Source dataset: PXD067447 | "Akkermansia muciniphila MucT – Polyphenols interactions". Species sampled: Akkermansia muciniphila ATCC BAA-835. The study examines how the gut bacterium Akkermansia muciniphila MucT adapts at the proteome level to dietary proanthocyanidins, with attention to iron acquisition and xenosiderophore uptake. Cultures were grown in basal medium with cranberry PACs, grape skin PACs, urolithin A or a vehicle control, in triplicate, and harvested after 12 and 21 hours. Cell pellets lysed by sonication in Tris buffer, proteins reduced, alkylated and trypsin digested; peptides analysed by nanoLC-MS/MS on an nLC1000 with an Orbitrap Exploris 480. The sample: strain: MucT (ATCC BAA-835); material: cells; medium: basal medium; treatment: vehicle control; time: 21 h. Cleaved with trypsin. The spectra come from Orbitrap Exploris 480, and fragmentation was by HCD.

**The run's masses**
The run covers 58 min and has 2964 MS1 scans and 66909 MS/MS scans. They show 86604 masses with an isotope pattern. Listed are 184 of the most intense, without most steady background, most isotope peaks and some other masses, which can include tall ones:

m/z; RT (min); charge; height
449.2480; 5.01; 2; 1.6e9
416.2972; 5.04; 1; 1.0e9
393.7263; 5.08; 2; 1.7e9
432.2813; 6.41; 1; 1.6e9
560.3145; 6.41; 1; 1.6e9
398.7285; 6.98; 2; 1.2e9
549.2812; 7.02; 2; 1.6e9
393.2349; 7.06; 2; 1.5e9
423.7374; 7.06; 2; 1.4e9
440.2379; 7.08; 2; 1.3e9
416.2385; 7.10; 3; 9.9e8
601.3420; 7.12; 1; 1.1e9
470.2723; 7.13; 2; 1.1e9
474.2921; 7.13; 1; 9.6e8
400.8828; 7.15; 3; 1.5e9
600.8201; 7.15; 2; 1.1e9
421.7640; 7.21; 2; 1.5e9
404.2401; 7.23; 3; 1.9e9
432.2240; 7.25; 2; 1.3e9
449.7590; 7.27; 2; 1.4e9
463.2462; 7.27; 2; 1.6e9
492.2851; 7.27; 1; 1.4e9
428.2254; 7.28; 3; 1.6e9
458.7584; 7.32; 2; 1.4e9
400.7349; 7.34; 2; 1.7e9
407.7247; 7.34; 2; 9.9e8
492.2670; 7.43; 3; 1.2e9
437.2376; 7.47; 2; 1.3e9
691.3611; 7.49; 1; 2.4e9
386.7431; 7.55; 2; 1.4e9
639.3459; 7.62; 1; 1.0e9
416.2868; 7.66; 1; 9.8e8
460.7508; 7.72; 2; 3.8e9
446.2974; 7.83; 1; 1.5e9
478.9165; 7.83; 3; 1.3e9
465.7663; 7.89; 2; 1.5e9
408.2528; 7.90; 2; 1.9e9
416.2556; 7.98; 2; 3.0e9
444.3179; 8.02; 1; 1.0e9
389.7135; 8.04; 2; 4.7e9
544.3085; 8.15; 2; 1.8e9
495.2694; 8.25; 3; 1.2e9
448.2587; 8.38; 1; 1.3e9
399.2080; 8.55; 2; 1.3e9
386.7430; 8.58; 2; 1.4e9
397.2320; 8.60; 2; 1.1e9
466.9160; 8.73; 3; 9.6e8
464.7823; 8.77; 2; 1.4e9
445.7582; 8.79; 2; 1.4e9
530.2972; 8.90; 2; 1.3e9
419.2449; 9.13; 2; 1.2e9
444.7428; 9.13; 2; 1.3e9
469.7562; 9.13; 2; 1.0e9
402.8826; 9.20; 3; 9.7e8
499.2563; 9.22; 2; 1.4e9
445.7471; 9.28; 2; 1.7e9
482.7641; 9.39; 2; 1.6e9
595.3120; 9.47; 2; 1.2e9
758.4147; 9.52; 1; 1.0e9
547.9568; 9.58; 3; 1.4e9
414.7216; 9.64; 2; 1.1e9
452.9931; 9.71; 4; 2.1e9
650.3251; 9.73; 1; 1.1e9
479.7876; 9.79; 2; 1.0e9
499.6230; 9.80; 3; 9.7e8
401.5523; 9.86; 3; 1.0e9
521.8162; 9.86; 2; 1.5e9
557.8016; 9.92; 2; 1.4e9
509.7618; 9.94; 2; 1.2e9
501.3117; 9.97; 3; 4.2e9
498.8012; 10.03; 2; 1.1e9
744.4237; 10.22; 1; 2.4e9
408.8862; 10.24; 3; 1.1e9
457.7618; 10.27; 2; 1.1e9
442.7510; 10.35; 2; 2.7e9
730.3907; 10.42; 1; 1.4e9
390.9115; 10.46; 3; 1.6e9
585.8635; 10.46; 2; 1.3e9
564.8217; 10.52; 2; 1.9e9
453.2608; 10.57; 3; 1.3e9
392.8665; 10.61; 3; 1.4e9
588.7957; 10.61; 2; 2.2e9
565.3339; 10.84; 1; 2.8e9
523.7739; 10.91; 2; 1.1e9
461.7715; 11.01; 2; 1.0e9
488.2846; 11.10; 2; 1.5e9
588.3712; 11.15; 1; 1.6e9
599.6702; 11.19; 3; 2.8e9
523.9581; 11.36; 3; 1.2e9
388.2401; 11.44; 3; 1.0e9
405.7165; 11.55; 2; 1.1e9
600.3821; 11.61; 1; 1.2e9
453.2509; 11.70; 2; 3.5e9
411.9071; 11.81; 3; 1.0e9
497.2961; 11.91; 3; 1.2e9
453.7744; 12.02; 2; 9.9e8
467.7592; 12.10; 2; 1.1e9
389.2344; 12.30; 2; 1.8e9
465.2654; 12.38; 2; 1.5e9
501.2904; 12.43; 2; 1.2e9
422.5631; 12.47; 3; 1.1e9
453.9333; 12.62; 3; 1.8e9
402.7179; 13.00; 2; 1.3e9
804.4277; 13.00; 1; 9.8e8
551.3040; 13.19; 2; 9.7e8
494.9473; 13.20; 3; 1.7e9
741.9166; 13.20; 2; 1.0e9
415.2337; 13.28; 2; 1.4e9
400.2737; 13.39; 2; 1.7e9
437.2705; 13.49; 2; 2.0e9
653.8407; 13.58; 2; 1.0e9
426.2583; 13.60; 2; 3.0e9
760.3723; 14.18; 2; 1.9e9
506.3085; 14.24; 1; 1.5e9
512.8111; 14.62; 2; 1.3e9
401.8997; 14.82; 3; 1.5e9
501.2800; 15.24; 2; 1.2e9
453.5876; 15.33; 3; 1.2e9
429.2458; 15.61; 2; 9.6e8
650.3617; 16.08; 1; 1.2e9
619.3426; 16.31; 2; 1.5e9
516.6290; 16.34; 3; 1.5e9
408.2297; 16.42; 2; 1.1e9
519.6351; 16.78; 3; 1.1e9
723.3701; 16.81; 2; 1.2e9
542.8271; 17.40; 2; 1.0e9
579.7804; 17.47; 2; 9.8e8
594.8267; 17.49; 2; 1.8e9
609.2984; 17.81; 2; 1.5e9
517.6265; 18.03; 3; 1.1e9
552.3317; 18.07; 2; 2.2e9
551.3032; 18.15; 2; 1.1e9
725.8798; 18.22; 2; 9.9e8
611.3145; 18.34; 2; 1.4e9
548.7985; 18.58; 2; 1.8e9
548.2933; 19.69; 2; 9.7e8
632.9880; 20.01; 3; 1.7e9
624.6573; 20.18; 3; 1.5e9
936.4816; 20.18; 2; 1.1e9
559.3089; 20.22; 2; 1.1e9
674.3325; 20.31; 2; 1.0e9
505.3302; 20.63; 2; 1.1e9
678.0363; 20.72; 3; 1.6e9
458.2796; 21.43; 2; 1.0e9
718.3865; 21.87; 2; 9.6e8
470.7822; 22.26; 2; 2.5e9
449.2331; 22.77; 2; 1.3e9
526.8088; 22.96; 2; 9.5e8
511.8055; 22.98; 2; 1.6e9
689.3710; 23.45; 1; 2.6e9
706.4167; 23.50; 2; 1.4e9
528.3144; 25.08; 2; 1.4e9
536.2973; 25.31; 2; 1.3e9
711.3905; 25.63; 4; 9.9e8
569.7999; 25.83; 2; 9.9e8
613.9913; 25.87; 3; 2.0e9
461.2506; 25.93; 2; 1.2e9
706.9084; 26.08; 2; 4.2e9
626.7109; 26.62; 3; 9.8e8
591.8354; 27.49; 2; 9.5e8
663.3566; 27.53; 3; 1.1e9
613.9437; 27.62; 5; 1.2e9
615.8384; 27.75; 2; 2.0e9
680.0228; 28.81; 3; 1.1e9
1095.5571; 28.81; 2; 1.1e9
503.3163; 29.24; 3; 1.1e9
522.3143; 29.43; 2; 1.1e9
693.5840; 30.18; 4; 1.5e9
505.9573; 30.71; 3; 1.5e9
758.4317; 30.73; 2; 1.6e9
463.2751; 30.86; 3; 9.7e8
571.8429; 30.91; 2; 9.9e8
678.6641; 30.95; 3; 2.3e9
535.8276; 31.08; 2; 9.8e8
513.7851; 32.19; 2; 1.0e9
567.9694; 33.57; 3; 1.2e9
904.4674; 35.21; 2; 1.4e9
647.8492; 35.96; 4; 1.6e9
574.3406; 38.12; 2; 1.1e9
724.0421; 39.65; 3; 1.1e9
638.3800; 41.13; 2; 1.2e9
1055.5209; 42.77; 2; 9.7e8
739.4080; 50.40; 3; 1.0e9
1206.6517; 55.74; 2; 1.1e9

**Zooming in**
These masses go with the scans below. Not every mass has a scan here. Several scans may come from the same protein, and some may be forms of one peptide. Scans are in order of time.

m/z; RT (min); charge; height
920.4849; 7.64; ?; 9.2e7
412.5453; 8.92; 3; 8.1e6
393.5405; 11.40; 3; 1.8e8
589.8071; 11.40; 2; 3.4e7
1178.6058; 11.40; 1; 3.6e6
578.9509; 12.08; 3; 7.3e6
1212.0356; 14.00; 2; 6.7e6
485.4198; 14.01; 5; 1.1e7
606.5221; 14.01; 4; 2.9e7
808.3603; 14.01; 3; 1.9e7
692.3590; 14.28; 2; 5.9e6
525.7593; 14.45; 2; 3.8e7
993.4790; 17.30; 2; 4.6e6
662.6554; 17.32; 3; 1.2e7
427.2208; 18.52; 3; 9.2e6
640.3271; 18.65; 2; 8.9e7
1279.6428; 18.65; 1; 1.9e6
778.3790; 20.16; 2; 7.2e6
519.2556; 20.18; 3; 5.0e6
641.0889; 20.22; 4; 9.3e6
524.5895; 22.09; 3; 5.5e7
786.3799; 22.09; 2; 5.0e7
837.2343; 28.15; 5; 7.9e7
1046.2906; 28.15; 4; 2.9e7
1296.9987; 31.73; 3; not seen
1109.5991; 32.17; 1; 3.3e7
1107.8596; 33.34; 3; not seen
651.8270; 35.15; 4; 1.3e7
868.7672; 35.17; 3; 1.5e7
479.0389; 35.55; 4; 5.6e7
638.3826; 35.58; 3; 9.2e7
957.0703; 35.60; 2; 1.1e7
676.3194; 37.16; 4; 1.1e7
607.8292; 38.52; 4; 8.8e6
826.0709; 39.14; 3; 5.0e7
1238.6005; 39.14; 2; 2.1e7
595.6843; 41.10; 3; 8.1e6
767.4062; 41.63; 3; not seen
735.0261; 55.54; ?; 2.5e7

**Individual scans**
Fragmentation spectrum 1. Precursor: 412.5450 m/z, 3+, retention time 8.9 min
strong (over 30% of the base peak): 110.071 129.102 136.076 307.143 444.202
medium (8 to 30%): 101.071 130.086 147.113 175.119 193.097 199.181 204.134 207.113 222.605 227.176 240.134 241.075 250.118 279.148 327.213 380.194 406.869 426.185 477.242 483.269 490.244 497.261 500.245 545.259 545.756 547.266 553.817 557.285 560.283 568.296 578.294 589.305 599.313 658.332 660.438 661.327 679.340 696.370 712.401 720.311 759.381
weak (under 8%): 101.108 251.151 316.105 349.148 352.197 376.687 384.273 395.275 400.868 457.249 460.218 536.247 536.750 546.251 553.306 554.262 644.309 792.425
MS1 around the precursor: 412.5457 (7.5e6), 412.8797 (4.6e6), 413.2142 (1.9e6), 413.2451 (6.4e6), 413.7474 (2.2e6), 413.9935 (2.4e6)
Labelled peaks: imm(Q) at 101.071; a1 at 101.108; imm(H) at 110.071; y1-18 at 129.102; y1-17 at 130.086; imm(Y) at 136.076; y1 at 147.113; y2 at 204.134; y4^2 at 222.605; b2-17 at 240.134; internal-HC at 241.075; internal-IH at 251.151; y5^2 at 279.148; y3 at 307.143; internal-QGY at 349.148; internal-TIH at 352.197; y7^2 at 380.194; precursor-17^3 at 406.869; y4 at 444.202; b4-17 at 460.218; b4 at 477.242; b10-17^2 at 536.750; b10^2 at 545.259; y10-17^2 at 545.756; y10^2 at 554.262; y5 at 557.285; b5-18 at 560.283; b5 at 578.294; y6 at 658.332; b6-18 at 661.327; b6 at 679.340; y7 at 759.381; b7 at 792.425
Peptide matches:
#1 KQGYTTIHCGK [99%]

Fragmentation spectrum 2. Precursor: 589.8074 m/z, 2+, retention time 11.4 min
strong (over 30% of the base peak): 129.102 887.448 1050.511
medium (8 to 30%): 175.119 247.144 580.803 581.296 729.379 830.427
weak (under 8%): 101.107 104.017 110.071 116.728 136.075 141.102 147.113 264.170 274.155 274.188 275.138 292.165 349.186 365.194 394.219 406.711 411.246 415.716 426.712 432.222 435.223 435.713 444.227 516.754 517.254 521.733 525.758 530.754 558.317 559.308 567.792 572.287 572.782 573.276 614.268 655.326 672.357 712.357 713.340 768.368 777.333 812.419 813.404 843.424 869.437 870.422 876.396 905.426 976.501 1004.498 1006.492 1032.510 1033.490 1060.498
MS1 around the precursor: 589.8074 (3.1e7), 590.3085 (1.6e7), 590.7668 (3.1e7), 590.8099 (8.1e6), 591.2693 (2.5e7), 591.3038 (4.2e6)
Labelled peaks: a1 at 101.107; imm(H) at 110.071; imm(Y) at 136.075; y1 at 175.119; a2 at 264.170; b2-18 at 274.155; y2 at 274.188; b2-17 at 275.138; b2 at 292.165; b3 at 349.186; y6^2 at 365.194; y3-17 at 394.219; y7-18^2 at 406.711; y3 at 411.246; y7^2 at 415.716; b4-18 at 432.222; y8-18^2 at 435.223; y8-17^2 at 435.713; y8^2 at 444.227; y9-18^2 at 516.754; y9-18^2 isotope at 517.254; y9^2 at 525.758; y4 at 558.317; precursor-18^2 at 580.803; precursor-17^2 at 581.296; y5-17 at 655.326; y5 at 672.357; y6-17 at 712.357; y6 at 729.379; b7 at 768.368; y7-18 at 812.419; y7-17 at 813.404; y7 at 830.427; y8-18 at 869.437; y8-17 at 870.422; y8 at 887.448; b8 at 905.426; a9 at 976.501; b9 at 1004.498; y9-17 at 1033.490; y9 at 1050.511
Peptide matches:
#1 KYGTGNFHVR [99%]

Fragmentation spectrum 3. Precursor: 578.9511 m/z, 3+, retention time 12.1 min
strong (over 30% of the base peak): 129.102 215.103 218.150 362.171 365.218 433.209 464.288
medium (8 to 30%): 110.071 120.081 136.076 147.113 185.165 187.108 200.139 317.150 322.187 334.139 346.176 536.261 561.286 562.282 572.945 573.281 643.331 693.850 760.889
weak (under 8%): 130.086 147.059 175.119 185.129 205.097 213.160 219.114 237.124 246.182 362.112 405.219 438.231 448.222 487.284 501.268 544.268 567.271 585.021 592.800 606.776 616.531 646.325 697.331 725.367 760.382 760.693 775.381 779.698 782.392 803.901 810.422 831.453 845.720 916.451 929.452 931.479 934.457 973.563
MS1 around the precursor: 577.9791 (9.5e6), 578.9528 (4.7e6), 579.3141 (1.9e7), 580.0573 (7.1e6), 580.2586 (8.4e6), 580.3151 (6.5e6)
Labelled peaks: imm(H) at 110.071; imm(F) at 120.081; y1-18 at 129.102; y1-17 at 130.086; imm(Y) at 136.076; y1 at 147.113; y4 at 438.231; y10^2 at 536.261; precursor-18^3 at 572.945; precursor-17^3 at 573.281; y11^2 at 592.800; y12^2 at 643.331; y6 at 646.325; y13^2 at 693.850; y14^2 at 775.381; y15^2 at 803.901; y8 at 831.453; y9-18 at 916.451; y9 at 934.457
Peptide matches:
#1 QGYTTIHCGKAHFGSK [99%]

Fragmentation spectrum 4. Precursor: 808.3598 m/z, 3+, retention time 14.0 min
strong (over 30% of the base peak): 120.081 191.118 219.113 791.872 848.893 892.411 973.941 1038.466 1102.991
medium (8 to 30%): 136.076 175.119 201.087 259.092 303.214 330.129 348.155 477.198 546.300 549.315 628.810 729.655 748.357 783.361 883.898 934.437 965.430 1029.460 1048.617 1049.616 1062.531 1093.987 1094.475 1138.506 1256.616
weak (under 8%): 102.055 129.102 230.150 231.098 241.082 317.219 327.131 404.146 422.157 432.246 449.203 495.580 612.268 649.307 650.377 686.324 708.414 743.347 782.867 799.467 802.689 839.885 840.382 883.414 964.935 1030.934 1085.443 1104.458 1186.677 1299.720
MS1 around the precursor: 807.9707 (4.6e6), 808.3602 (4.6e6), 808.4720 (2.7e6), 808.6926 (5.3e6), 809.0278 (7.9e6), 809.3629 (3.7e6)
Labelled peaks: imm(E) at 102.055; imm(F) at 120.081; imm(Y) at 136.076; y1 at 175.119; a2 at 191.118; internal-AE at 201.087; b2 at 219.113; internal-EE-28 at 231.098; internal-EE-18 at 241.082; internal-EE at 259.092; y2 at 303.214; internal-PND at 327.131; internal-AEE at 330.129; b3 at 348.155; internal-EEY-18 at 404.146; internal-EEY at 422.157; a4 at 449.203; b4 at 477.198; y4 at 546.300; y10^2 at 628.810; internal-PNDGHK at 649.307; y11^2 at 686.324; y12^2 at 743.347; y6 at 748.357; y13-18^2 at 782.867; y13-17^2 at 783.361; y13^2 at 791.872; precursor-17^3 at 802.689; y14-18^2 at 839.885; y14-17^2 at 840.382; y14^2 at 848.893; y15-17^2 at 883.898; y15^2 at 892.411; y7 at 934.437; y16-18^2 at 964.935; y16-17^2 at 965.430; y16^2 at 973.941; y17-18^2 at 1029.460; y17^2 at 1038.466; y8 at 1062.531; y18-18^2 at 1093.987; y18-17^2 at 1094.475; y18^2 at 1102.991; y19^2 at 1138.506; y10 at 1256.616
Peptide matches:
#1 FAEEYSNPNDGHKWSDNEKR [99%]

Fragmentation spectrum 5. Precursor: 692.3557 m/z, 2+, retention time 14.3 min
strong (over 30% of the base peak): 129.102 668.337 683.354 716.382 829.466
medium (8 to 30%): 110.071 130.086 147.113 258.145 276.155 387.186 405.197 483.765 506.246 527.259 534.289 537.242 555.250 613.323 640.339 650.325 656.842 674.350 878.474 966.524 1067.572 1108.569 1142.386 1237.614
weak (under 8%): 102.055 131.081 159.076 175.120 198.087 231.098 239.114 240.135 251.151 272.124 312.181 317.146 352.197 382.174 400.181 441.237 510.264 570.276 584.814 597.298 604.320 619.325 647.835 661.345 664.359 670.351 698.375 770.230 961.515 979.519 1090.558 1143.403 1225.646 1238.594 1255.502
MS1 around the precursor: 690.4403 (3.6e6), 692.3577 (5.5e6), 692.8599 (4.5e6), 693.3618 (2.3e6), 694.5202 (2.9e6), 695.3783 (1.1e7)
Labelled peaks: imm(E) at 102.055; imm(H) at 110.071; y1-18 at 129.102; y1-17 at 130.086; a2 at 131.081; y1 at 147.113; b2 at 159.076; b3-18 at 198.087; internal-TE at 231.098; internal-TH at 239.114; internal-HL at 251.151; y2-18 at 258.145; y2 at 276.155; b4 at 317.146; internal-THL at 352.197; y3-18 at 387.186; b5-18 at 400.181; y3 at 405.197; internal-PLTE at 441.237; y8^2 at 483.765; y4 at 506.246; a6 at 527.259; y9^2 at 534.289; b6-18 at 537.242; b6 at 555.250; internal-PLTEE at 570.276; y10^2 at 584.814; y11-18^2 at 604.320; y11^2 at 613.323; y5 at 619.325; a7 at 640.339; y12-18^2 at 647.835; b7-18 at 650.325; y12^2 at 656.842; b7 at 668.337; precursor-18^2 at 683.354; y6-18 at 698.375; y6 at 716.382; y7 at 829.466; b9 at 878.474; b10-18 at 961.515; y8 at 966.524; b10 at 979.519; y9 at 1067.572; b11-18 at 1090.558; b11 at 1108.569; y11 at 1225.646; b12 at 1237.614
Peptide matches:
#1 ASGTTHLPLTEEK [90%]

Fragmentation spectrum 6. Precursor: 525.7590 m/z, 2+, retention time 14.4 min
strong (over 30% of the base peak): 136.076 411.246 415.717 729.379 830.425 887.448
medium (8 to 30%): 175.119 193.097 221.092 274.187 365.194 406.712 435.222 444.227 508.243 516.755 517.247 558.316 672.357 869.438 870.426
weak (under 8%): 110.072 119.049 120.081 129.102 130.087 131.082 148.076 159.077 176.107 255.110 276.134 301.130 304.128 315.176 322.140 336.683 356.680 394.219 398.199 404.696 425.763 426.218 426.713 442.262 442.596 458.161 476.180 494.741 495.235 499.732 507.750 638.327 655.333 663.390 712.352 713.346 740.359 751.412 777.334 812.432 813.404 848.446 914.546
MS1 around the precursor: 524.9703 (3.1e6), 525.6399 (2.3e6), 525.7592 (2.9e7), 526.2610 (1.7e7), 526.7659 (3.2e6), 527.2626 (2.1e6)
Relative to scan 2, the neutral mass is about 128.10 Da lighter. Shared peaks include that scan's y4, y5, y6, y6^2, y7, y7^2, y8 and y8^2. Shifted by that mass: scan 2's b3 to 221.092 (b2 here), b8 to 777.334 (b7 here).
Labelled peaks: imm(H) at 110.072; imm(F) at 120.081; internal-GT-28 at 131.082; imm(Y) at 136.076; internal-GT at 159.077; y1 at 175.119; a2 at 193.097; b2 at 221.092; y2 at 274.187; b3-18 at 304.128; b3 at 322.140; y5^2 at 336.683; y6-17^2 at 356.680; y6^2 at 365.194; y3-17 at 394.219; y7-18^2 at 406.712; y3 at 411.246; y7^2 at 415.717; y8-18^2 at 435.222; y8^2 at 444.227; b5-17 at 476.180; precursor-18^2 at 516.755; precursor-17^2 at 517.247; y4 at 558.316; y5-17 at 655.333; y5 at 672.357; y6-17 at 712.352; y6 at 729.379; b7 at 777.334; y7-17 at 813.404; y7 at 830.425; y8-18 at 869.438; y8-17 at 870.426; y8 at 887.448
Peptide matches:
#1 YGTGNFHVR [99%]

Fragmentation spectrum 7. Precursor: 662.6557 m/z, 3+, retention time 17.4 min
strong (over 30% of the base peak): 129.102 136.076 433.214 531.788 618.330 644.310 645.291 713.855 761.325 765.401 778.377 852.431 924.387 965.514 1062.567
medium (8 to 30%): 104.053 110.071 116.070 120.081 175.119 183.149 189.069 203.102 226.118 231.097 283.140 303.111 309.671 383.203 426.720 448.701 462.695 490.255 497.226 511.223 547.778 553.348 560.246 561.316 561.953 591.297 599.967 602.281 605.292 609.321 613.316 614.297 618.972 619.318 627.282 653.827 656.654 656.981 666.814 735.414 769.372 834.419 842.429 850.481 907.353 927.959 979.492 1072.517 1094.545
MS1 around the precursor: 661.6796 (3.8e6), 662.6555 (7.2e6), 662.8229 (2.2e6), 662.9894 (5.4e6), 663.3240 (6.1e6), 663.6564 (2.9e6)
Labelled peaks: imm(M) at 104.053; imm(F) at 120.081; imm(Y) at 136.076; y1 at 175.119; b2 at 189.069; b3 at 303.111; y6^2 at 309.671; y7^2 at 383.203; y8^2 at 426.720; y4 at 433.214; b8^2 at 462.695; b9^2 at 511.223; y10^2 at 531.788; b5 at 560.246; y15^3 at 561.953; y16^3 at 599.967; b11-18^2 at 602.281; y11^2 at 613.316; y6 at 618.330; y17^3 at 618.972; precursor-18^3 at 656.654; precursor-17^3 at 656.981; y13^2 at 713.855; b7 at 761.325; y7 at 765.401; y14-18^2 at 769.372; y14^2 at 778.377; y8-18 at 834.419; y15^2 at 842.429; y8 at 852.431; b8-17 at 907.353; b8 at 924.387; y17^2 at 927.959; y9 at 965.514; y10 at 1062.567
Peptide matches:
#1 MGNKESNYPLSFGKGSNR [99%]

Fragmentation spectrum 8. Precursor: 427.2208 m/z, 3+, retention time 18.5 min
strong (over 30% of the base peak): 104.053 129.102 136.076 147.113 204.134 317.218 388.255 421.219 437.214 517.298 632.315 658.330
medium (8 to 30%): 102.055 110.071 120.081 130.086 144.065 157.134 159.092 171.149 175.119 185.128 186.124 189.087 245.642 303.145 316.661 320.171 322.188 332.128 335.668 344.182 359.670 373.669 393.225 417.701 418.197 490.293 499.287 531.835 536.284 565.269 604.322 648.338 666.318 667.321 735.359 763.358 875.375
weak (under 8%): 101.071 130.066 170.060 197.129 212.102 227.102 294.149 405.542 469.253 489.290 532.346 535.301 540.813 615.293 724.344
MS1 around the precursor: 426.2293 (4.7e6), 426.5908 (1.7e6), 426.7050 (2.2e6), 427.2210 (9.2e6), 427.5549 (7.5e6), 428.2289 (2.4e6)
Labelled peaks: imm(E) at 102.055; imm(M) at 104.053; y1-18 at 129.102; y1-17 at 130.086; imm(Y) at 136.076; y1 at 147.113; internal-AL-28 at 157.134; internal-AL at 185.128; y2-18 at 186.124; y2 at 204.134; internal-PN at 212.102; b2-17 at 303.145; b5^2 at 316.661; y3 at 317.218; b2 at 320.171; internal-MEA at 332.128; b6-17^2 at 373.669; y4 at 388.255; a3 at 393.225; b3 at 421.219; internal-RTPN at 469.253; y5-18 at 499.287; y5 at 517.298; a5 at 604.322; b5-17 at 615.293; b5 at 632.315; y6 at 648.338; a6 at 735.359; b6 at 763.358; b7-17 at 875.375
Peptide matches:
#1 YRTPNMEALGK [99%]
Probably mixed in: QGMVFDR/2 at m/z 426.71, with y1 at 175.119; y3 at 437.214; y4 at 536.284; y5 at 667.321; y6 at 724.344

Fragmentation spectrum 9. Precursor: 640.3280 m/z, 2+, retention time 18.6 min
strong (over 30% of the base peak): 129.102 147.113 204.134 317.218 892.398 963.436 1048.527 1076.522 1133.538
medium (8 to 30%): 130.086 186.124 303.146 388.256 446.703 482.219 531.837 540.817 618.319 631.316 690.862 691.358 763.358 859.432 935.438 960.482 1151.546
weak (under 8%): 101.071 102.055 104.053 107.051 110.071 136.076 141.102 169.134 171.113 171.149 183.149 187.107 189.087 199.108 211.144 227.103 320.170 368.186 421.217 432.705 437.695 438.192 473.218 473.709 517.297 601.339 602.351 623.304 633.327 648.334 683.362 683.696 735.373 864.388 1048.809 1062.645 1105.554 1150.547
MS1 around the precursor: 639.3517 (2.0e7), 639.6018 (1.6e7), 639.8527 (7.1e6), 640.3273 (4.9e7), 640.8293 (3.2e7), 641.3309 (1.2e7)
The same neutral mass as scan 8, in a different charge state and at about the same time. Recurring here: that scan's b3, b6, y1, y2, y3, y4, y5 and y6.
Labelled peaks: imm(E) at 102.055; imm(M) at 104.053; y1-18 at 129.102; y1-17 at 130.086; imm(Y) at 136.076; y1 at 147.113; internal-LG at 171.113; y2-18 at 186.124; y2-17 at 187.107; internal-TP at 199.108; y2 at 204.134; b2-17 at 303.146; y3 at 317.218; b2 at 320.170; y4 at 388.256; b3 at 421.217; b7-18^2 at 437.695; b7-17^2 at 438.192; b7^2 at 446.703; b8-18^2 at 473.218; b8-17^2 at 473.709; b8^2 at 482.219; y5 at 517.297; precursor-18^2 at 631.316; y6 at 648.334; b6 at 763.358; y8 at 859.432; b7 at 892.398; a8 at 935.438; y9 at 960.482; b8 at 963.436; a9 at 1048.527; b9 at 1076.522; b10 at 1133.538
Peptide matches:
#1 YRTPNMEALGK [99%]

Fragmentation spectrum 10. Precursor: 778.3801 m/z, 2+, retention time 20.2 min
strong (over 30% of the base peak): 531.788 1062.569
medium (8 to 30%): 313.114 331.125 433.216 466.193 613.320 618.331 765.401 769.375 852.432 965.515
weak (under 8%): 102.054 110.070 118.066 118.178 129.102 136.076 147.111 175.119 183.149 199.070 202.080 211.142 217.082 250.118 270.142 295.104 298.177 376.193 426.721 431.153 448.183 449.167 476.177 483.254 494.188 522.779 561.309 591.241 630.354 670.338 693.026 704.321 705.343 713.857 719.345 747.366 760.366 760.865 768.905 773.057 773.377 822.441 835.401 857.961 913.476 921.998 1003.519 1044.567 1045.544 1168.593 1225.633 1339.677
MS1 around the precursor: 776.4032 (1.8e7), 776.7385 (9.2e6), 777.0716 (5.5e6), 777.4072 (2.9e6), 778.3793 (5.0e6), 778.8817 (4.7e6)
Compared with scan 7, the neutral mass is about 430.20 Da lighter. Recurring here: that scan's y7, y8, y8^2, y9, y10, y10^2, y11^2 and y13^2. Shifted by that mass: that scan's b7 to 331.125 (b3 here), b8 to 494.188 (b4 here).
Labelled peaks: a1 at 102.054; imm(Y) at 136.076; y1 at 175.119; internal-PL-28 at 183.149; b2-18 at 199.070; internal-PL at 211.142; b2 at 217.082; internal-PLS at 298.177; b3-18 at 313.114; b3 at 331.125; y3 at 376.193; y8^2 at 426.721; y4 at 433.216; a4 at 466.193; b4-18 at 476.177; b4 at 494.188; y10-18^2 at 522.779; y10^2 at 531.788; y5 at 561.309; b5 at 591.241; y11^2 at 613.320; y6 at 618.331; y12^2 at 670.338; b6 at 704.321; y13-17^2 at 705.343; y13^2 at 713.857; y7 at 765.401; precursor-18^2 at 769.375; y8-17 at 835.401; y8 at 852.432; y9 at 965.515; y10-18 at 1044.567; y10-17 at 1045.544; y10 at 1062.569; y11 at 1225.633; y12 at 1339.677
Peptide matches:
#1 ESNYPLSFGKGSNR [99%]

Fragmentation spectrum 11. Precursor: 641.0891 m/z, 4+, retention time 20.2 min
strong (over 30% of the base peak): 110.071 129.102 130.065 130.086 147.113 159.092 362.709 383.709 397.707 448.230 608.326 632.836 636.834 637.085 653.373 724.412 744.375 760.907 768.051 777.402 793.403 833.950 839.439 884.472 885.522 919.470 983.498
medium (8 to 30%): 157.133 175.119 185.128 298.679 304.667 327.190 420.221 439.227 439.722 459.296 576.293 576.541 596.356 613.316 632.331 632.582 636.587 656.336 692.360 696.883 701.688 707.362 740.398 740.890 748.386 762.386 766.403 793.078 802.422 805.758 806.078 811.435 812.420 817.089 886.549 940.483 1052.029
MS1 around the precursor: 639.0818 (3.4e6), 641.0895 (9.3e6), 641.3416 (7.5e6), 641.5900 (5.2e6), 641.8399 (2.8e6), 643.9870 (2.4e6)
Labelled peaks: imm(H) at 110.071; y1-18 at 129.102; y1-17 at 130.086; y1 at 147.113; internal-AL-28 at 157.133; imm(W) at 159.092; internal-AL at 185.128; y5^2 at 298.679; b5^2 at 304.667; y6^2 at 327.190; y7^2 at 362.709; b6^2 at 397.707; y8^2 at 420.221; b7-18^2 at 439.227; b7-17^2 at 439.722; b7^2 at 448.230; y4 at 459.296; y11-18^2 at 576.293; y5 at 596.356; b5 at 608.326; b15^3 at 613.316; precursor-18^4 at 636.587; precursor-17^4 at 636.834; precursor-17^4 isotope at 637.085; y6 at 653.373; b11^2 at 696.883; b18^3 at 701.688; y7 at 724.412; b19^3 at 744.375; b12^2 at 760.907; b20^3 at 768.051; y14^2 at 777.402; b13-18^2 at 802.422; b13^2 at 811.435; y15^2 at 833.950; y8 at 839.439; y16^2 at 884.472; b15^2 at 919.470; y9 at 940.483; b17^2 at 983.498; b18^2 at 1052.029
Peptide matches:
#1 HRVTNWTLLRDQTTDAGHQALK [99%]

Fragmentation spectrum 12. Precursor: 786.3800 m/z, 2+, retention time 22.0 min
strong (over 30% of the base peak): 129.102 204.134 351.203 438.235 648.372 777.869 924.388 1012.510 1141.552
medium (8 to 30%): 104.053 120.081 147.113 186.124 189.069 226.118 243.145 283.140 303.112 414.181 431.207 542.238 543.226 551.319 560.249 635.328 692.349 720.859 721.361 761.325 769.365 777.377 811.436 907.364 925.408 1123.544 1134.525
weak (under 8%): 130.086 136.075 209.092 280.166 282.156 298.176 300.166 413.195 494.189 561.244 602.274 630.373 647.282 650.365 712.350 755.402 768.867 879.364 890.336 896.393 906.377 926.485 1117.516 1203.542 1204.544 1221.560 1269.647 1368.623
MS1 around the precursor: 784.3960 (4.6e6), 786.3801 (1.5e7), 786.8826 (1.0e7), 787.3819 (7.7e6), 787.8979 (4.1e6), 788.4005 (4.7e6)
Relative to scan 7, the neutral mass is about 414.20 Da lighter. Recurring here: that scan's b2, b3, b5, b7 and b8. Moved by the same mass: scan 7's y6 to 204.134 (y2 here), y7 to 351.203 (y3 here), y8 to 438.235 (y4 here), y9 to 551.319 (y5 here), y10 to 648.372 (y6 here).
Labelled peaks: imm(M) at 104.053; imm(F) at 120.081; y1-18 at 129.102; y1-17 at 130.086; imm(Y) at 136.075; y1 at 147.113; y2-18 at 186.124; b2 at 189.069; y2 at 204.134; internal-NK at 243.145; internal-PLS-18 at 280.166; internal-PLS at 298.176; internal-GNK at 300.166; b3 at 303.112; y3 at 351.203; b4-18 at 413.195; b4-17 at 414.181; b4 at 431.207; y4 at 438.235; internal-ESNY at 494.189; b5-18 at 542.238; b5-17 at 543.226; y5 at 551.319; b5 at 560.249; b11-18^2 at 602.274; y11^2 at 635.328; b6 at 647.282; y6 at 648.372; y12^2 at 692.349; y13-17^2 at 712.350; y13^2 at 720.859; y13^2 isotope at 721.361; b7 at 761.325; precursor-18^2 at 777.377; precursor-17^2 at 777.869; y7 at 811.436; a8 at 896.393; b8-18 at 906.377; b8-17 at 907.364; b8 at 924.388; y9 at 1012.510; y10-18 at 1123.544; b10 at 1134.525; y10 at 1141.552; b11-18 at 1203.542; b11-18 isotope at 1204.544; b11 at 1221.560; y11 at 1269.647; b12 at 1368.623
Peptide matches:
#1 MGNKESNYPLSFGK [99%]

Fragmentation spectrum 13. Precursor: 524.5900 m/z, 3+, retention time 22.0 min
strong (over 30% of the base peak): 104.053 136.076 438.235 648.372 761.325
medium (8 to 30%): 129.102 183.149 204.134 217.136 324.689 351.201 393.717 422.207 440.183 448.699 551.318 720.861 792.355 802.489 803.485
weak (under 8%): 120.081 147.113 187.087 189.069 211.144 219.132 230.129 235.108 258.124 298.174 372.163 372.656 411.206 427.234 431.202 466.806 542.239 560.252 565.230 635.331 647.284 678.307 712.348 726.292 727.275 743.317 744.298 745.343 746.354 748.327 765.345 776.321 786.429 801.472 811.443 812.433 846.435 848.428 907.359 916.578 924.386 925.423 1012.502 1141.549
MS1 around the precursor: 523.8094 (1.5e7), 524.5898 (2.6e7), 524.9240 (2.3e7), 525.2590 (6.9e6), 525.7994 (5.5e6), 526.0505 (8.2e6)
The same neutral mass as scan 12, at another charge and at about the same time. Recurring here: that scan's y4, y5, y6, y7, y9, y10, y11^2 and y13^2.
Labelled peaks: imm(M) at 104.053; imm(F) at 120.081; y1-18 at 129.102; imm(Y) at 136.076; y1 at 147.113; internal-PL-28 at 183.149; b2 at 189.069; y2 at 204.134; internal-PL at 211.144; internal-SF at 235.108; internal-PLS at 298.174; y6^2 at 324.689; y3 at 351.201; b7-18^2 at 372.163; b7-17^2 at 372.656; b4 at 431.202; y4 at 438.235; b5-18 at 542.239; y5 at 551.318; b5 at 560.252; y11^2 at 635.331; b6 at 647.284; y6 at 648.372; y13-17^2 at 712.348; y13^2 at 720.861; b7-18 at 743.317; b7-17 at 744.298; b7 at 761.325; y7 at 811.443; b8-17 at 907.359; b8 at 924.386; y9 at 1012.502; y10 at 1141.549
Peptide matches:
#1 MGNKESNYPLSFGK [99%]

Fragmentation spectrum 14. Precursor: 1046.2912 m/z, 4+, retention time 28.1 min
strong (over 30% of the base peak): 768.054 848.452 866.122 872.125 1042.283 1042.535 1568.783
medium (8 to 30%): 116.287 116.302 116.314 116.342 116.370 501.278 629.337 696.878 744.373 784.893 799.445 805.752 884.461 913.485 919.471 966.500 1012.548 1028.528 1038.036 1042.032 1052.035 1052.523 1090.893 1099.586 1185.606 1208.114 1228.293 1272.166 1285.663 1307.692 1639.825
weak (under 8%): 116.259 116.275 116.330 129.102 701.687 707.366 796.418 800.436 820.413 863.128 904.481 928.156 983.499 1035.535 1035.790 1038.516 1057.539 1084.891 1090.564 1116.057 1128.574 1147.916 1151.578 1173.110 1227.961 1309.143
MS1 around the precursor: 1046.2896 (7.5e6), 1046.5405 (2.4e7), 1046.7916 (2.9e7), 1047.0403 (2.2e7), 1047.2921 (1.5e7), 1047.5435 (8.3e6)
Relative to scan 11, this peptide measures about 1620.81 Da heavier. The peaks in common include scan 11's b11^2, b15^2, b17^2, b18^2, b18^3, b19^3 and b20^3. Moved by the same mass, divided by the ion's charge: scan 11's b6^2 to 1208.114 (b21^2 here), y7^2 to 1173.110 (y23^2 here).
Labelled peaks: y5 at 501.278; y6 at 629.337; b11^2 at 696.878; b18^3 at 701.687; b19^3 at 744.373; b20^3 at 768.054; y15^2 at 784.893; y8 at 799.445; b21^3 at 805.752; y16^2 at 820.413; b22^3 at 848.452; b23^3 at 872.125; y17^2 at 884.461; b24^3 at 904.481; y9 at 913.485; b15^2 at 919.471; b25^3 at 928.156; b26^3 at 966.500; b17^2 at 983.499; y10 at 1012.548; b27^3 at 1028.528; precursor-17^4 at 1042.032; precursor-17^4 isotope at 1042.283; precursor-17^4 2nd isotope at 1042.535; b18^2 at 1052.035; b28^3 at 1057.539; b29^3 at 1090.564; b29^3 isotope at 1090.893; y11 at 1099.586; b19^2 at 1116.057; b30^3 at 1128.574; b20^2 at 1151.578; y23^2 at 1173.110; b21^2 at 1208.114; b33^3 at 1227.961; b33^3 isotope at 1228.293; b22^2 at 1272.166; y12 at 1285.663; b23^2 at 1307.692; y15 at 1568.783; y16 at 1639.825
Peptide matches:
#1 HRVTNWTLLRDQTTDAGHQALKAPADWSVNGIQPAGTR [90%]

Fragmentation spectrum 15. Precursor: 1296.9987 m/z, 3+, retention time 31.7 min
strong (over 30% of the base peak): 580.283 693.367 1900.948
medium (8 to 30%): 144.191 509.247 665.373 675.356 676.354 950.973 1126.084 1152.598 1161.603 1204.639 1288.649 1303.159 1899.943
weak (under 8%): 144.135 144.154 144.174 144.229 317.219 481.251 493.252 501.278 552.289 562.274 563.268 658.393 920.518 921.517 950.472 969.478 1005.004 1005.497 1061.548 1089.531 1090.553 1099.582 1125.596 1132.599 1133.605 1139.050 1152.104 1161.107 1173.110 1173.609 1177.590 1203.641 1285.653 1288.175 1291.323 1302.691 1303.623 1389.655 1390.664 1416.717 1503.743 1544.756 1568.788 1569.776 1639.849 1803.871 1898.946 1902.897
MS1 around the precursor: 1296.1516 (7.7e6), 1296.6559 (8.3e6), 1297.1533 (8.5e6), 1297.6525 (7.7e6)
Compared with scan 14, the neutral mass is about 293.16 Da lighter. Recurring here: that scan's y5, y12, y15, y16 and y23^2. Shifted by that mass, divided by the ion's charge: that scan's b19^2 to 969.478 (b17^2 here), b20^2 to 1005.004 (b18^2 here), b21^2 to 1061.548 (b19^2 here), b22^2 to 1125.596 (b20^2 here), b23^2 to 1161.107 (b21^2 here).
Labelled peaks: y5 at 501.278; b17^2 at 969.478; b18^2 at 1005.004; b18^2 isotope at 1005.497; b19^2 at 1061.548; b9 at 1099.582; b20^2 at 1125.596; b21-18^2 at 1152.104; b21-17^2 at 1152.598; b21^2 at 1161.107; b21^2 isotope at 1161.603; y23^2 at 1173.110; y23^2 isotope at 1173.609; y12 at 1285.653; precursor-17^3 at 1291.323; b13 at 1544.756; y15 at 1568.788; y16 at 1639.849
Peptide matches:
#1 VTNWTLLRDQTTDAGHQALKAPADWSVNGIQPAGTR [90%]
Probably mixed in: TVNGHAIPPAMSPDAPDYVQNVLGK/2 at m/z 1296.15, with y3 at 317.219; b5 at 509.247; b6 at 580.283; y6 at 658.393; b7 at 693.367; y8 at 920.518; y10 at 1132.599; y11 at 1203.641; y18 at 1898.946

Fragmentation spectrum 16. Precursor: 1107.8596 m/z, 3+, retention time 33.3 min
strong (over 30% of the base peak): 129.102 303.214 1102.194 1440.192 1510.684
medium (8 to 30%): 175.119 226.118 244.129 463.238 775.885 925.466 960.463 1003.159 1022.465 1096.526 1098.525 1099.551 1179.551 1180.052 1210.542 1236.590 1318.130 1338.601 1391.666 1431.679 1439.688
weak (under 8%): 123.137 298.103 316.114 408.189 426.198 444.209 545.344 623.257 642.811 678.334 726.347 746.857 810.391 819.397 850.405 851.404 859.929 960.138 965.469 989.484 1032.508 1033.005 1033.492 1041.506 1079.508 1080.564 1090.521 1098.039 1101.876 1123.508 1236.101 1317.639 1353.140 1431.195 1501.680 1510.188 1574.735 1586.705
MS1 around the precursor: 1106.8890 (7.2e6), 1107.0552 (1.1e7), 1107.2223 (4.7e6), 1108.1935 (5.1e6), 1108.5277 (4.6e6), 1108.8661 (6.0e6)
Labelled peaks: y1 at 175.119; internal-DK at 244.129; b3-18 at 298.103; y2 at 303.214; b3 at 316.114; internal-PFY at 408.189; b7^2 at 426.198; b4 at 444.209; y7^2 at 463.238; y10^2 at 642.811; y11^2 at 678.334; y12^2 at 746.857; b7 at 851.404; y7 at 925.466; y8-18 at 1022.465; y17^2 at 1032.508; y17^2 isotope at 1033.005; y18^2 at 1098.039; precursor-18^3 at 1101.876; precursor-17^3 at 1102.194; y19^2 at 1179.551; y19^2 isotope at 1180.052; y20^2 at 1236.101; y21^2 at 1317.639; y21^2 isotope at 1318.130; y23-17^2 at 1431.195; y23^2 at 1439.688; y23^2 isotope at 1440.192; b25-17^2 at 1501.680; b25^2 at 1510.188
Peptide matches:
#1 EADKPFYLYMSHYAIHAPFDMRGYDKR [99%]
Probably mixed in: IAEAEHEKGNPFQVSVFTGASTGDSCDGILSR/3 at m/z 1108.19, with y5 at 545.344; y8 at 850.405; b9 at 965.469; b10 at 1079.508; y11 at 1123.508; y12 at 1210.542; y14 at 1338.601; y16 at 1586.705

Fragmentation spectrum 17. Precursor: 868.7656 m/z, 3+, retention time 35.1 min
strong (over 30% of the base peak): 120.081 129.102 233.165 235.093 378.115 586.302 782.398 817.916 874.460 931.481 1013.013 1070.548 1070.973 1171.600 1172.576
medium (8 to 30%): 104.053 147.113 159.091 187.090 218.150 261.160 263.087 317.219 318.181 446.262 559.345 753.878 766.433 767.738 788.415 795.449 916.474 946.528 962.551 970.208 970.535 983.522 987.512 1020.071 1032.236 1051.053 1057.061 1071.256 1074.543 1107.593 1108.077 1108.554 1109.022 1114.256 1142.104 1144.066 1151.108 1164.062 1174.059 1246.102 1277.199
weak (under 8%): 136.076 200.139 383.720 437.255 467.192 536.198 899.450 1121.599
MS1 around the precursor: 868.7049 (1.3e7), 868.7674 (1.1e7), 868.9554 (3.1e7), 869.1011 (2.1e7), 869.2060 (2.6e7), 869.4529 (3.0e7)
Labelled peaks: imm(F) at 120.081; y1-18 at 129.102; imm(Y) at 136.076; y1 at 147.113; a2 at 233.165; b2 at 261.160; b3 at 318.181; y6^2 at 383.720; internal-FGFD at 467.192; y6 at 766.433; y15^2 at 782.398; y16^2 at 817.916; y17^2 at 874.460; y18^2 at 931.481; y19^2 at 1013.013; y21^2 at 1144.066; y22-17^2 at 1164.062; y22^2 at 1172.576; y23^2 at 1246.102
Peptide matches:
#1 LFGFDYNIAGTEIGGPADYRGSRK [90%]
Probably mixed in: MMDWAGVKGLAAKFPVRGANLSPSAQNDLEVAK/4 at m/z 868.70, with y2 at 218.150; b2 at 263.087; y3 at 317.219; b3 at 378.115; y4 at 446.262; y5 at 559.345; y7 at 788.415; y8 at 916.474; y9 at 987.512; y10 at 1074.543; y11 at 1171.600

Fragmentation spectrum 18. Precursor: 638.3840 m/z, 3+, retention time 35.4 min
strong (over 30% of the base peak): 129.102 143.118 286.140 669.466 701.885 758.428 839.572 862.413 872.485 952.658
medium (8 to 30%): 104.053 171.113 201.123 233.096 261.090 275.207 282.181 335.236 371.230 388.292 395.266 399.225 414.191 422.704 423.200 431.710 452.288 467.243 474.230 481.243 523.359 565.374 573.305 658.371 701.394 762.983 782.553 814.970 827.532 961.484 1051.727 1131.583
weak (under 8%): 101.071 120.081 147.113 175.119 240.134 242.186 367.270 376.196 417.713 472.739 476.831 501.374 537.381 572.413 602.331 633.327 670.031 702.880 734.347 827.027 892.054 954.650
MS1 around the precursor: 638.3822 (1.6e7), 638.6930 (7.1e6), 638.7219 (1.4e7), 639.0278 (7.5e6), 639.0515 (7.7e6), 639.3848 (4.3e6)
Labelled peaks: imm(Q) at 101.071; imm(M) at 104.053; imm(F) at 120.081; y1-18 at 129.102; internal-LG-28 at 143.118; y1 at 147.113; internal-LG at 171.113; a2 at 233.096; internal-LK at 242.186; b2 at 261.090; y2 at 275.207; internal-LPA at 282.181; y6^2 at 335.236; y3 at 388.292; internal-LPAL at 395.266; b7-18^2 at 422.704; b7-17^2 at 423.200; b7^2 at 431.710; y9^2 at 476.831; b8^2 at 481.243; y4 at 501.374; internal-PALLK at 523.359; y5 at 572.413; internal-PFTQV at 573.305; y6 at 669.466; b6 at 734.347; y14^2 at 762.983; y7 at 782.553; y15^2 at 827.027; y15^2 isotope at 827.532; y8 at 839.572; b7 at 862.413; y9 at 952.658; b8 at 961.484; y10 at 1051.727; b10 at 1131.583
Peptide matches:
#1 MEKPFTQVLGLPALLKK [99%]

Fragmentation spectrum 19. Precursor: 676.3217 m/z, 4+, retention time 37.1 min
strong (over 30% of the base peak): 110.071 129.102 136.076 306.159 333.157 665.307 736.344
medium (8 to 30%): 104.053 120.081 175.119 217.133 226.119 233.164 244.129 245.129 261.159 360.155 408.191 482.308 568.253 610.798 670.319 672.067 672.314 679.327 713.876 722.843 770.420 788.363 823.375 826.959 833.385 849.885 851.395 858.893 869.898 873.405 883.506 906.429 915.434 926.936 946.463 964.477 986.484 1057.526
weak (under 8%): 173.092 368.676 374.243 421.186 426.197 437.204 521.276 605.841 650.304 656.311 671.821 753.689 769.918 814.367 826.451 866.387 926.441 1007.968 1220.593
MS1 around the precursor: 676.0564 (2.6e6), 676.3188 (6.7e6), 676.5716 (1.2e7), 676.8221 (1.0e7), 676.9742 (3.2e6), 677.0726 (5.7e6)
Relative to scan 16, this peptide measures about 619.30 Da lighter. Shared peaks include that scan's b7, b7^2 and y1. Shifted by that mass, divided by the ion's charge: scan 16's y7 to 306.159 (y2 here), y10^2 to 333.157 (y5^2 here), y11^2 to 368.676 (y6^2 here), y12^2 to 437.204 (y7^2 here), y17^2 to 722.843 (y12^2 here).
Labelled peaks: imm(M) at 104.053; imm(H) at 110.071; imm(F) at 120.081; imm(Y) at 136.076; a2 at 173.092; y1 at 175.119; internal-PF-28 at 217.133; internal-DK at 244.129; internal-PF at 245.129; y2 at 306.159; y5^2 at 333.157; internal-PFD at 360.155; y6^2 at 368.676; internal-PFY at 408.191; y3 at 421.186; b7^2 at 426.197; y7^2 at 437.204; internal-PFYL at 521.276; y4 at 568.253; y10^2 at 610.798; b16^3 at 656.311; y5 at 665.307; b6-18 at 670.319; precursor-18^4 at 671.821; precursor-17^4 at 672.067; y16^3 at 672.314; y11^2 at 679.327; y12^2 at 722.843; y6 at 736.344; y18^3 at 753.689; y13^2 at 788.363; b13-18^2 at 814.367; b13^2 at 823.375; b7-18 at 833.385; b14-18^2 at 849.885; b7 at 851.395; b14^2 at 858.893; y14^2 at 869.898; y7 at 873.405; b15-18^2 at 906.429; b15^2 at 915.434; y15^2 at 926.441; y15^2 isotope at 926.936; b8-18 at 946.463; b8 at 964.477; y8 at 986.484; y16^2 at 1007.968; y9 at 1057.526; y10 at 1220.593
Peptide matches:
#1 EADKPFYLYMSHYAIHAPFDMR [99%]

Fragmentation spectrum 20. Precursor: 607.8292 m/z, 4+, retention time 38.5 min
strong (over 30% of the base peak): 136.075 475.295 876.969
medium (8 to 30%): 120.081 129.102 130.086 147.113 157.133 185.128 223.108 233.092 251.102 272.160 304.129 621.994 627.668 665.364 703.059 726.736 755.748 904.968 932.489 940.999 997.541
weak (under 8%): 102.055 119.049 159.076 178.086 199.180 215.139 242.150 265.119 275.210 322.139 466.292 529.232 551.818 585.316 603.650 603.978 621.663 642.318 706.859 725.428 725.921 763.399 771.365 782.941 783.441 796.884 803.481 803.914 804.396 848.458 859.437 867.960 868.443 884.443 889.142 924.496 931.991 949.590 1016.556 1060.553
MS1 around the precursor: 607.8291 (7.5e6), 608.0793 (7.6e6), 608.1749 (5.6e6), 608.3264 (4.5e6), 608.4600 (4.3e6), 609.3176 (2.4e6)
Labelled peaks: imm(E) at 102.055; y1-18 at 129.102; y1-17 at 130.086; imm(Y) at 136.075; y1 at 147.113; internal-AL-28 at 157.133; internal-SA at 159.076; internal-AL at 185.128; a2 at 223.108; b2-18 at 233.092; internal-IQ at 242.150; b2 at 251.102; internal-SAL at 272.160; y2 at 275.210; b3-18 at 304.129; b3 at 322.139; y7-18^2 at 466.292; y7^2 at 475.295; y16^3 at 627.668; y17^3 at 665.364; y18^3 at 703.059; y12^2 at 725.428; y19^3 at 726.736; y20^3 at 755.748; y13^2 at 782.941; y13^2 isotope at 783.441; y14^2 at 848.458; y15-18^2 at 867.960; y15^2 at 876.969; y16-18^2 at 931.991; y16-17^2 at 932.489; y16^2 at 940.999; y7 at 949.590; y17^2 at 997.541
Peptide matches:
#1 YSALIQGMDKSLGDIREYLKK [99%]

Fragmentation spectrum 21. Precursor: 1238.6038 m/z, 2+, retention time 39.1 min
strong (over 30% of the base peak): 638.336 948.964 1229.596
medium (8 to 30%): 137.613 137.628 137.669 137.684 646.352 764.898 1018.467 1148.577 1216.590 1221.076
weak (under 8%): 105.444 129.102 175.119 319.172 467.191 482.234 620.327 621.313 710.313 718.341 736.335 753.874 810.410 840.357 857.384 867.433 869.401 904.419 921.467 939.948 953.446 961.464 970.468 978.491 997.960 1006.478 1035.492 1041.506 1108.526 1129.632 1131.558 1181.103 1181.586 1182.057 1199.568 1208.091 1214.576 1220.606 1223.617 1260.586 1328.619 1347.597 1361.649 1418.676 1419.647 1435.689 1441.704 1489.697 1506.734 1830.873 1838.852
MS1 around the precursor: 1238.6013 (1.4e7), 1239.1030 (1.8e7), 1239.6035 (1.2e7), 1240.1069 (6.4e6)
Against scan 17, the neutral mass is about 128.08 Da lighter. Moved by the same mass, divided by the ion's charge: that scan's y6 to 638.336 (y5 here), y15^2 to 718.341 (y14^2 here), y16^2 to 753.874 (y15^2 here), y17^2 to 810.410 (y16^2 here), y18^2 to 867.433 (y17^2 here).
Labelled peaks: y1 at 175.119; y3 at 319.172; internal-FGFD at 467.191; y5-18 at 620.327; y5-17 at 621.313; y5 at 638.336; y14^2 at 718.341; y6-17 at 736.335; y15^2 at 753.874; y16^2 at 810.410; b7-17 at 840.357; b7 at 857.384; y17^2 at 867.433; y8-17 at 904.419; y8 at 921.467; y18-18^2 at 939.948; y18^2 at 948.964; b8-17 at 953.446; y9-17 at 961.464; b8 at 970.468; y9 at 978.491; y19-17^2 at 997.960; y19^2 at 1006.478; y10-17 at 1018.467; y10 at 1035.492; b9 at 1041.506; y21^2 at 1108.526; y11-17 at 1131.558; y11 at 1148.577; y22^2 at 1182.057; b11 at 1199.568; precursor-18^2 at 1229.596; y12-17 at 1260.586; b12 at 1328.619; y13-17 at 1361.649; y14-17 at 1418.676; y14 at 1435.689; b13 at 1441.704; y15-17 at 1489.697; y15 at 1506.734; b18 at 1838.852
Peptide matches:
#1 LFGFDYNIAGTEIGGPADYRGSR [99%]

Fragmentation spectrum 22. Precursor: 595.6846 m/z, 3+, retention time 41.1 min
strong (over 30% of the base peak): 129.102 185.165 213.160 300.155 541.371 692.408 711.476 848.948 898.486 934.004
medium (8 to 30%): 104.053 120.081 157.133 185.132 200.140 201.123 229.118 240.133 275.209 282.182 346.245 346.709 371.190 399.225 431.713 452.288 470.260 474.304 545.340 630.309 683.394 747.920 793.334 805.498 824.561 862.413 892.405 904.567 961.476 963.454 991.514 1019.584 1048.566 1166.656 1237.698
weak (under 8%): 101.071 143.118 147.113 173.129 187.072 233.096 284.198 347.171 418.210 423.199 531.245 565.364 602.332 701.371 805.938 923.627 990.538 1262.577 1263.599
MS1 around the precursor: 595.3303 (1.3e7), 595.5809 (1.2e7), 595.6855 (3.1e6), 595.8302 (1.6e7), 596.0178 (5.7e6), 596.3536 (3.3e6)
Compared with scan 18, the neutral mass is about 128.10 Da lighter. Recurring here: scan 18's b7, b7^2, b8 and y1. Moved by the same mass: scan 18's y6 to 541.371 (y5 here), y8 to 711.476 (y7 here), y9 to 824.561 (y8 here), y10 to 923.627 (y9 here).
Labelled peaks: imm(Q) at 101.071; imm(M) at 104.053; imm(F) at 120.081; y1-18 at 129.102; y1 at 147.113; a2 at 233.096; b7-17^2 at 423.199; b7^2 at 431.713; y5 at 541.371; y7 at 711.476; y8 at 824.561; b7 at 862.413; y9 at 923.627; b8 at 961.476
Peptide matches:
#1 MEKPFTQVLGLPALLK [90%]
Probably mixed in: VLADLAVSDEKAFDVIFAQAKK/4 at m/z 595.33, with b2 at 213.160; y2 at 275.209; b3 at 284.198; y3 at 346.245; b4 at 399.225; y4 at 474.304; y5 at 545.340; y6 at 692.408; y7 at 805.498; y8 at 904.567; y9 at 1019.584; y10 at 1166.656; y11 at 1237.698

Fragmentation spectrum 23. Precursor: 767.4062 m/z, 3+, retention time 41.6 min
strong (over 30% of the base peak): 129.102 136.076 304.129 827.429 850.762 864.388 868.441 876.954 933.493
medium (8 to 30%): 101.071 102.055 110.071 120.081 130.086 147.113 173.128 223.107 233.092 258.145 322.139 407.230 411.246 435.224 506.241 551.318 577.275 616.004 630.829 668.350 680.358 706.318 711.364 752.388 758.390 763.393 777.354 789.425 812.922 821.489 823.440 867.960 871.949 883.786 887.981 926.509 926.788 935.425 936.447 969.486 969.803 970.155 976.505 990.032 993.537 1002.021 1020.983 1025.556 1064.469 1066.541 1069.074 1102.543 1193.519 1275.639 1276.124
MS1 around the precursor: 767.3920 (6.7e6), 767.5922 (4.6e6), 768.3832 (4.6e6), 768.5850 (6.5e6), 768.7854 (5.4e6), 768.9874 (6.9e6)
Against scan 20, the neutral mass is about 128.09 Da lighter. Recurring here: scan 20's b3 and y1. Shifted by that mass, divided by the ion's charge: that scan's y7 to 821.489 (y6 here), y7^2 to 411.246 (y6^2 here), y15^2 to 812.922 (y14^2 here), y16^2 to 876.954 (y15^2 here), y17^2 to 933.493 (y16^2 here).
Labelled peaks: imm(Q) at 101.071; imm(E) at 102.055; y1-18 at 129.102; y1-17 at 130.086; imm(Y) at 136.076; y1 at 147.113; a2 at 223.107; b2-18 at 233.092; internal-SLG at 258.145; b3-18 at 304.129; b3 at 322.139; a4 at 407.230; y6^2 at 411.246; b4 at 435.224; y14^2 at 812.922; y6 at 821.489; y15-17^2 at 868.441; y15^2 at 876.954; y16^2 at 933.493; y8-17 at 976.505; y17^2 at 990.032; y8 at 993.537; y18^2 at 1025.556; y19^2 at 1069.074
Peptide matches:
#1 YSALIQGMDKSLGDIREYLK [90%]

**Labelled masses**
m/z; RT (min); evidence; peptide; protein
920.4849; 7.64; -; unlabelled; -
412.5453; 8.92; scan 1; KQGYTTIHCGK; Sulfatase (B2UML7)
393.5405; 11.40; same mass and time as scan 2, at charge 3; KYGTGNFHVR; Sulfatase (B2UML7)
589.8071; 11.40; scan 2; KYGTGNFHVR; Sulfatase (B2UML7)
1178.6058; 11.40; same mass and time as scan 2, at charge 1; KYGTGNFHVR; Sulfatase (B2UML7)
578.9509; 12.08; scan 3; QGYTTIHCGKAHFGSK; Sulfatase (B2UML7)
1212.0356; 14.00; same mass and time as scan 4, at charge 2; FAEEYSNPNDGHKWSDNEKR; Sulfatase (B2UML7)
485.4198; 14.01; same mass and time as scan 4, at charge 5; FAEEYSNPNDGHKWSDNEKR; Sulfatase (B2UML7)
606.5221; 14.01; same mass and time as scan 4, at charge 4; FAEEYSNPNDGHKWSDNEKR; Sulfatase (B2UML7)
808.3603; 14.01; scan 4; FAEEYSNPNDGHKWSDNEKR; Sulfatase (B2UML7)
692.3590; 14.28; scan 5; ASGTTHLPLTEEK; Sulfatase (B2UML7)
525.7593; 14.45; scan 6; YGTGNFHVR; Sulfatase (B2UML7)
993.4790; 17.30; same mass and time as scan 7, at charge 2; MGNKESNYPLSFGKGSNR; Sulfatase (B2UML7)
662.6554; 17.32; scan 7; MGNKESNYPLSFGKGSNR; Sulfatase (B2UML7)
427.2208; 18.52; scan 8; YRTPNMEALGK; Sulfatase (B2UML7)
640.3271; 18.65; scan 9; YRTPNMEALGK; Sulfatase (B2UML7)
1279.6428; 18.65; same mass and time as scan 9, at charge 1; YRTPNMEALGK; Sulfatase (B2UML7)
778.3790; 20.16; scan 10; ESNYPLSFGKGSNR; Sulfatase (B2UML7)
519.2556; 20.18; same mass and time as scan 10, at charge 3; ESNYPLSFGKGSNR; Sulfatase (B2UML7)
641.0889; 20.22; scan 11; HRVTNWTLLRDQTTDAGHQALK; Sulfatase (B2UML7)
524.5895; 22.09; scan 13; MGNKESNYPLSFGK; Sulfatase (B2UML7)
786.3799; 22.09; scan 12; MGNKESNYPLSFGK; Sulfatase (B2UML7)
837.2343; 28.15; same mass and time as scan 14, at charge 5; HRVTNWTLLRDQTTDAGHQALKAPADWSVNGIQPAGTR; Sulfatase (B2UML7)
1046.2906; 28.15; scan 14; HRVTNWTLLRDQTTDAGHQALKAPADWSVNGIQPAGTR; Sulfatase (B2UML7)
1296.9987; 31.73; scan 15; VTNWTLLRDQTTDAGHQALKAPADWSVNGIQPAGTR; Sulfatase (B2UML7)
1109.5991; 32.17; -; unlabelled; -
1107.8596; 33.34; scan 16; EADKPFYLYMSHYAIHAPFDMRGYDKR; Sulfatase (B2UML7)
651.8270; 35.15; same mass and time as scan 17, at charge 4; LFGFDYNIAGTEIGGPADYRGSRK; Sulfatase (B2UML7)
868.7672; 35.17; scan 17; LFGFDYNIAGTEIGGPADYRGSRK; Sulfatase (B2UML7)
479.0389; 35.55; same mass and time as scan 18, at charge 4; MEKPFTQVLGLPALLKK; Sulfatase (B2UML7)
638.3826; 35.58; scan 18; MEKPFTQVLGLPALLKK; Sulfatase (B2UML7)
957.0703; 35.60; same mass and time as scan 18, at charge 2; MEKPFTQVLGLPALLKK; Sulfatase (B2UML7)
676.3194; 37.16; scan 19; EADKPFYLYMSHYAIHAPFDMR; Sulfatase (B2UML7)
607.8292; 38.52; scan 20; YSALIQGMDKSLGDIREYLKK; Sulfatase (B2UML7)
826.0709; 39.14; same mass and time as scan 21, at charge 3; LFGFDYNIAGTEIGGPADYRGSR; Sulfatase (B2UML7)
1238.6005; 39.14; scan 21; LFGFDYNIAGTEIGGPADYRGSR; Sulfatase (B2UML7)
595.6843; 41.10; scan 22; MEKPFTQVLGLPALLK; Sulfatase (B2UML7)
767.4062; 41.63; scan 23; YSALIQGMDKSLGDIREYLK; Sulfatase (B2UML7)
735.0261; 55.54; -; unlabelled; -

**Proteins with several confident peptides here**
- Scans 1, 2, 3, 4, 5, 6, 7, 8, 9, 10, 11, 12, 13, 14, 15, 16, 17, 18, 19, 20, 21, 22 and 23: 21 peptides of Sulfatase (Amuc_1755, B2UML7). These scans cover residues 73-83, 113-163, 168-200, 209-241, 276-343 and 367-384 of its 562 residues.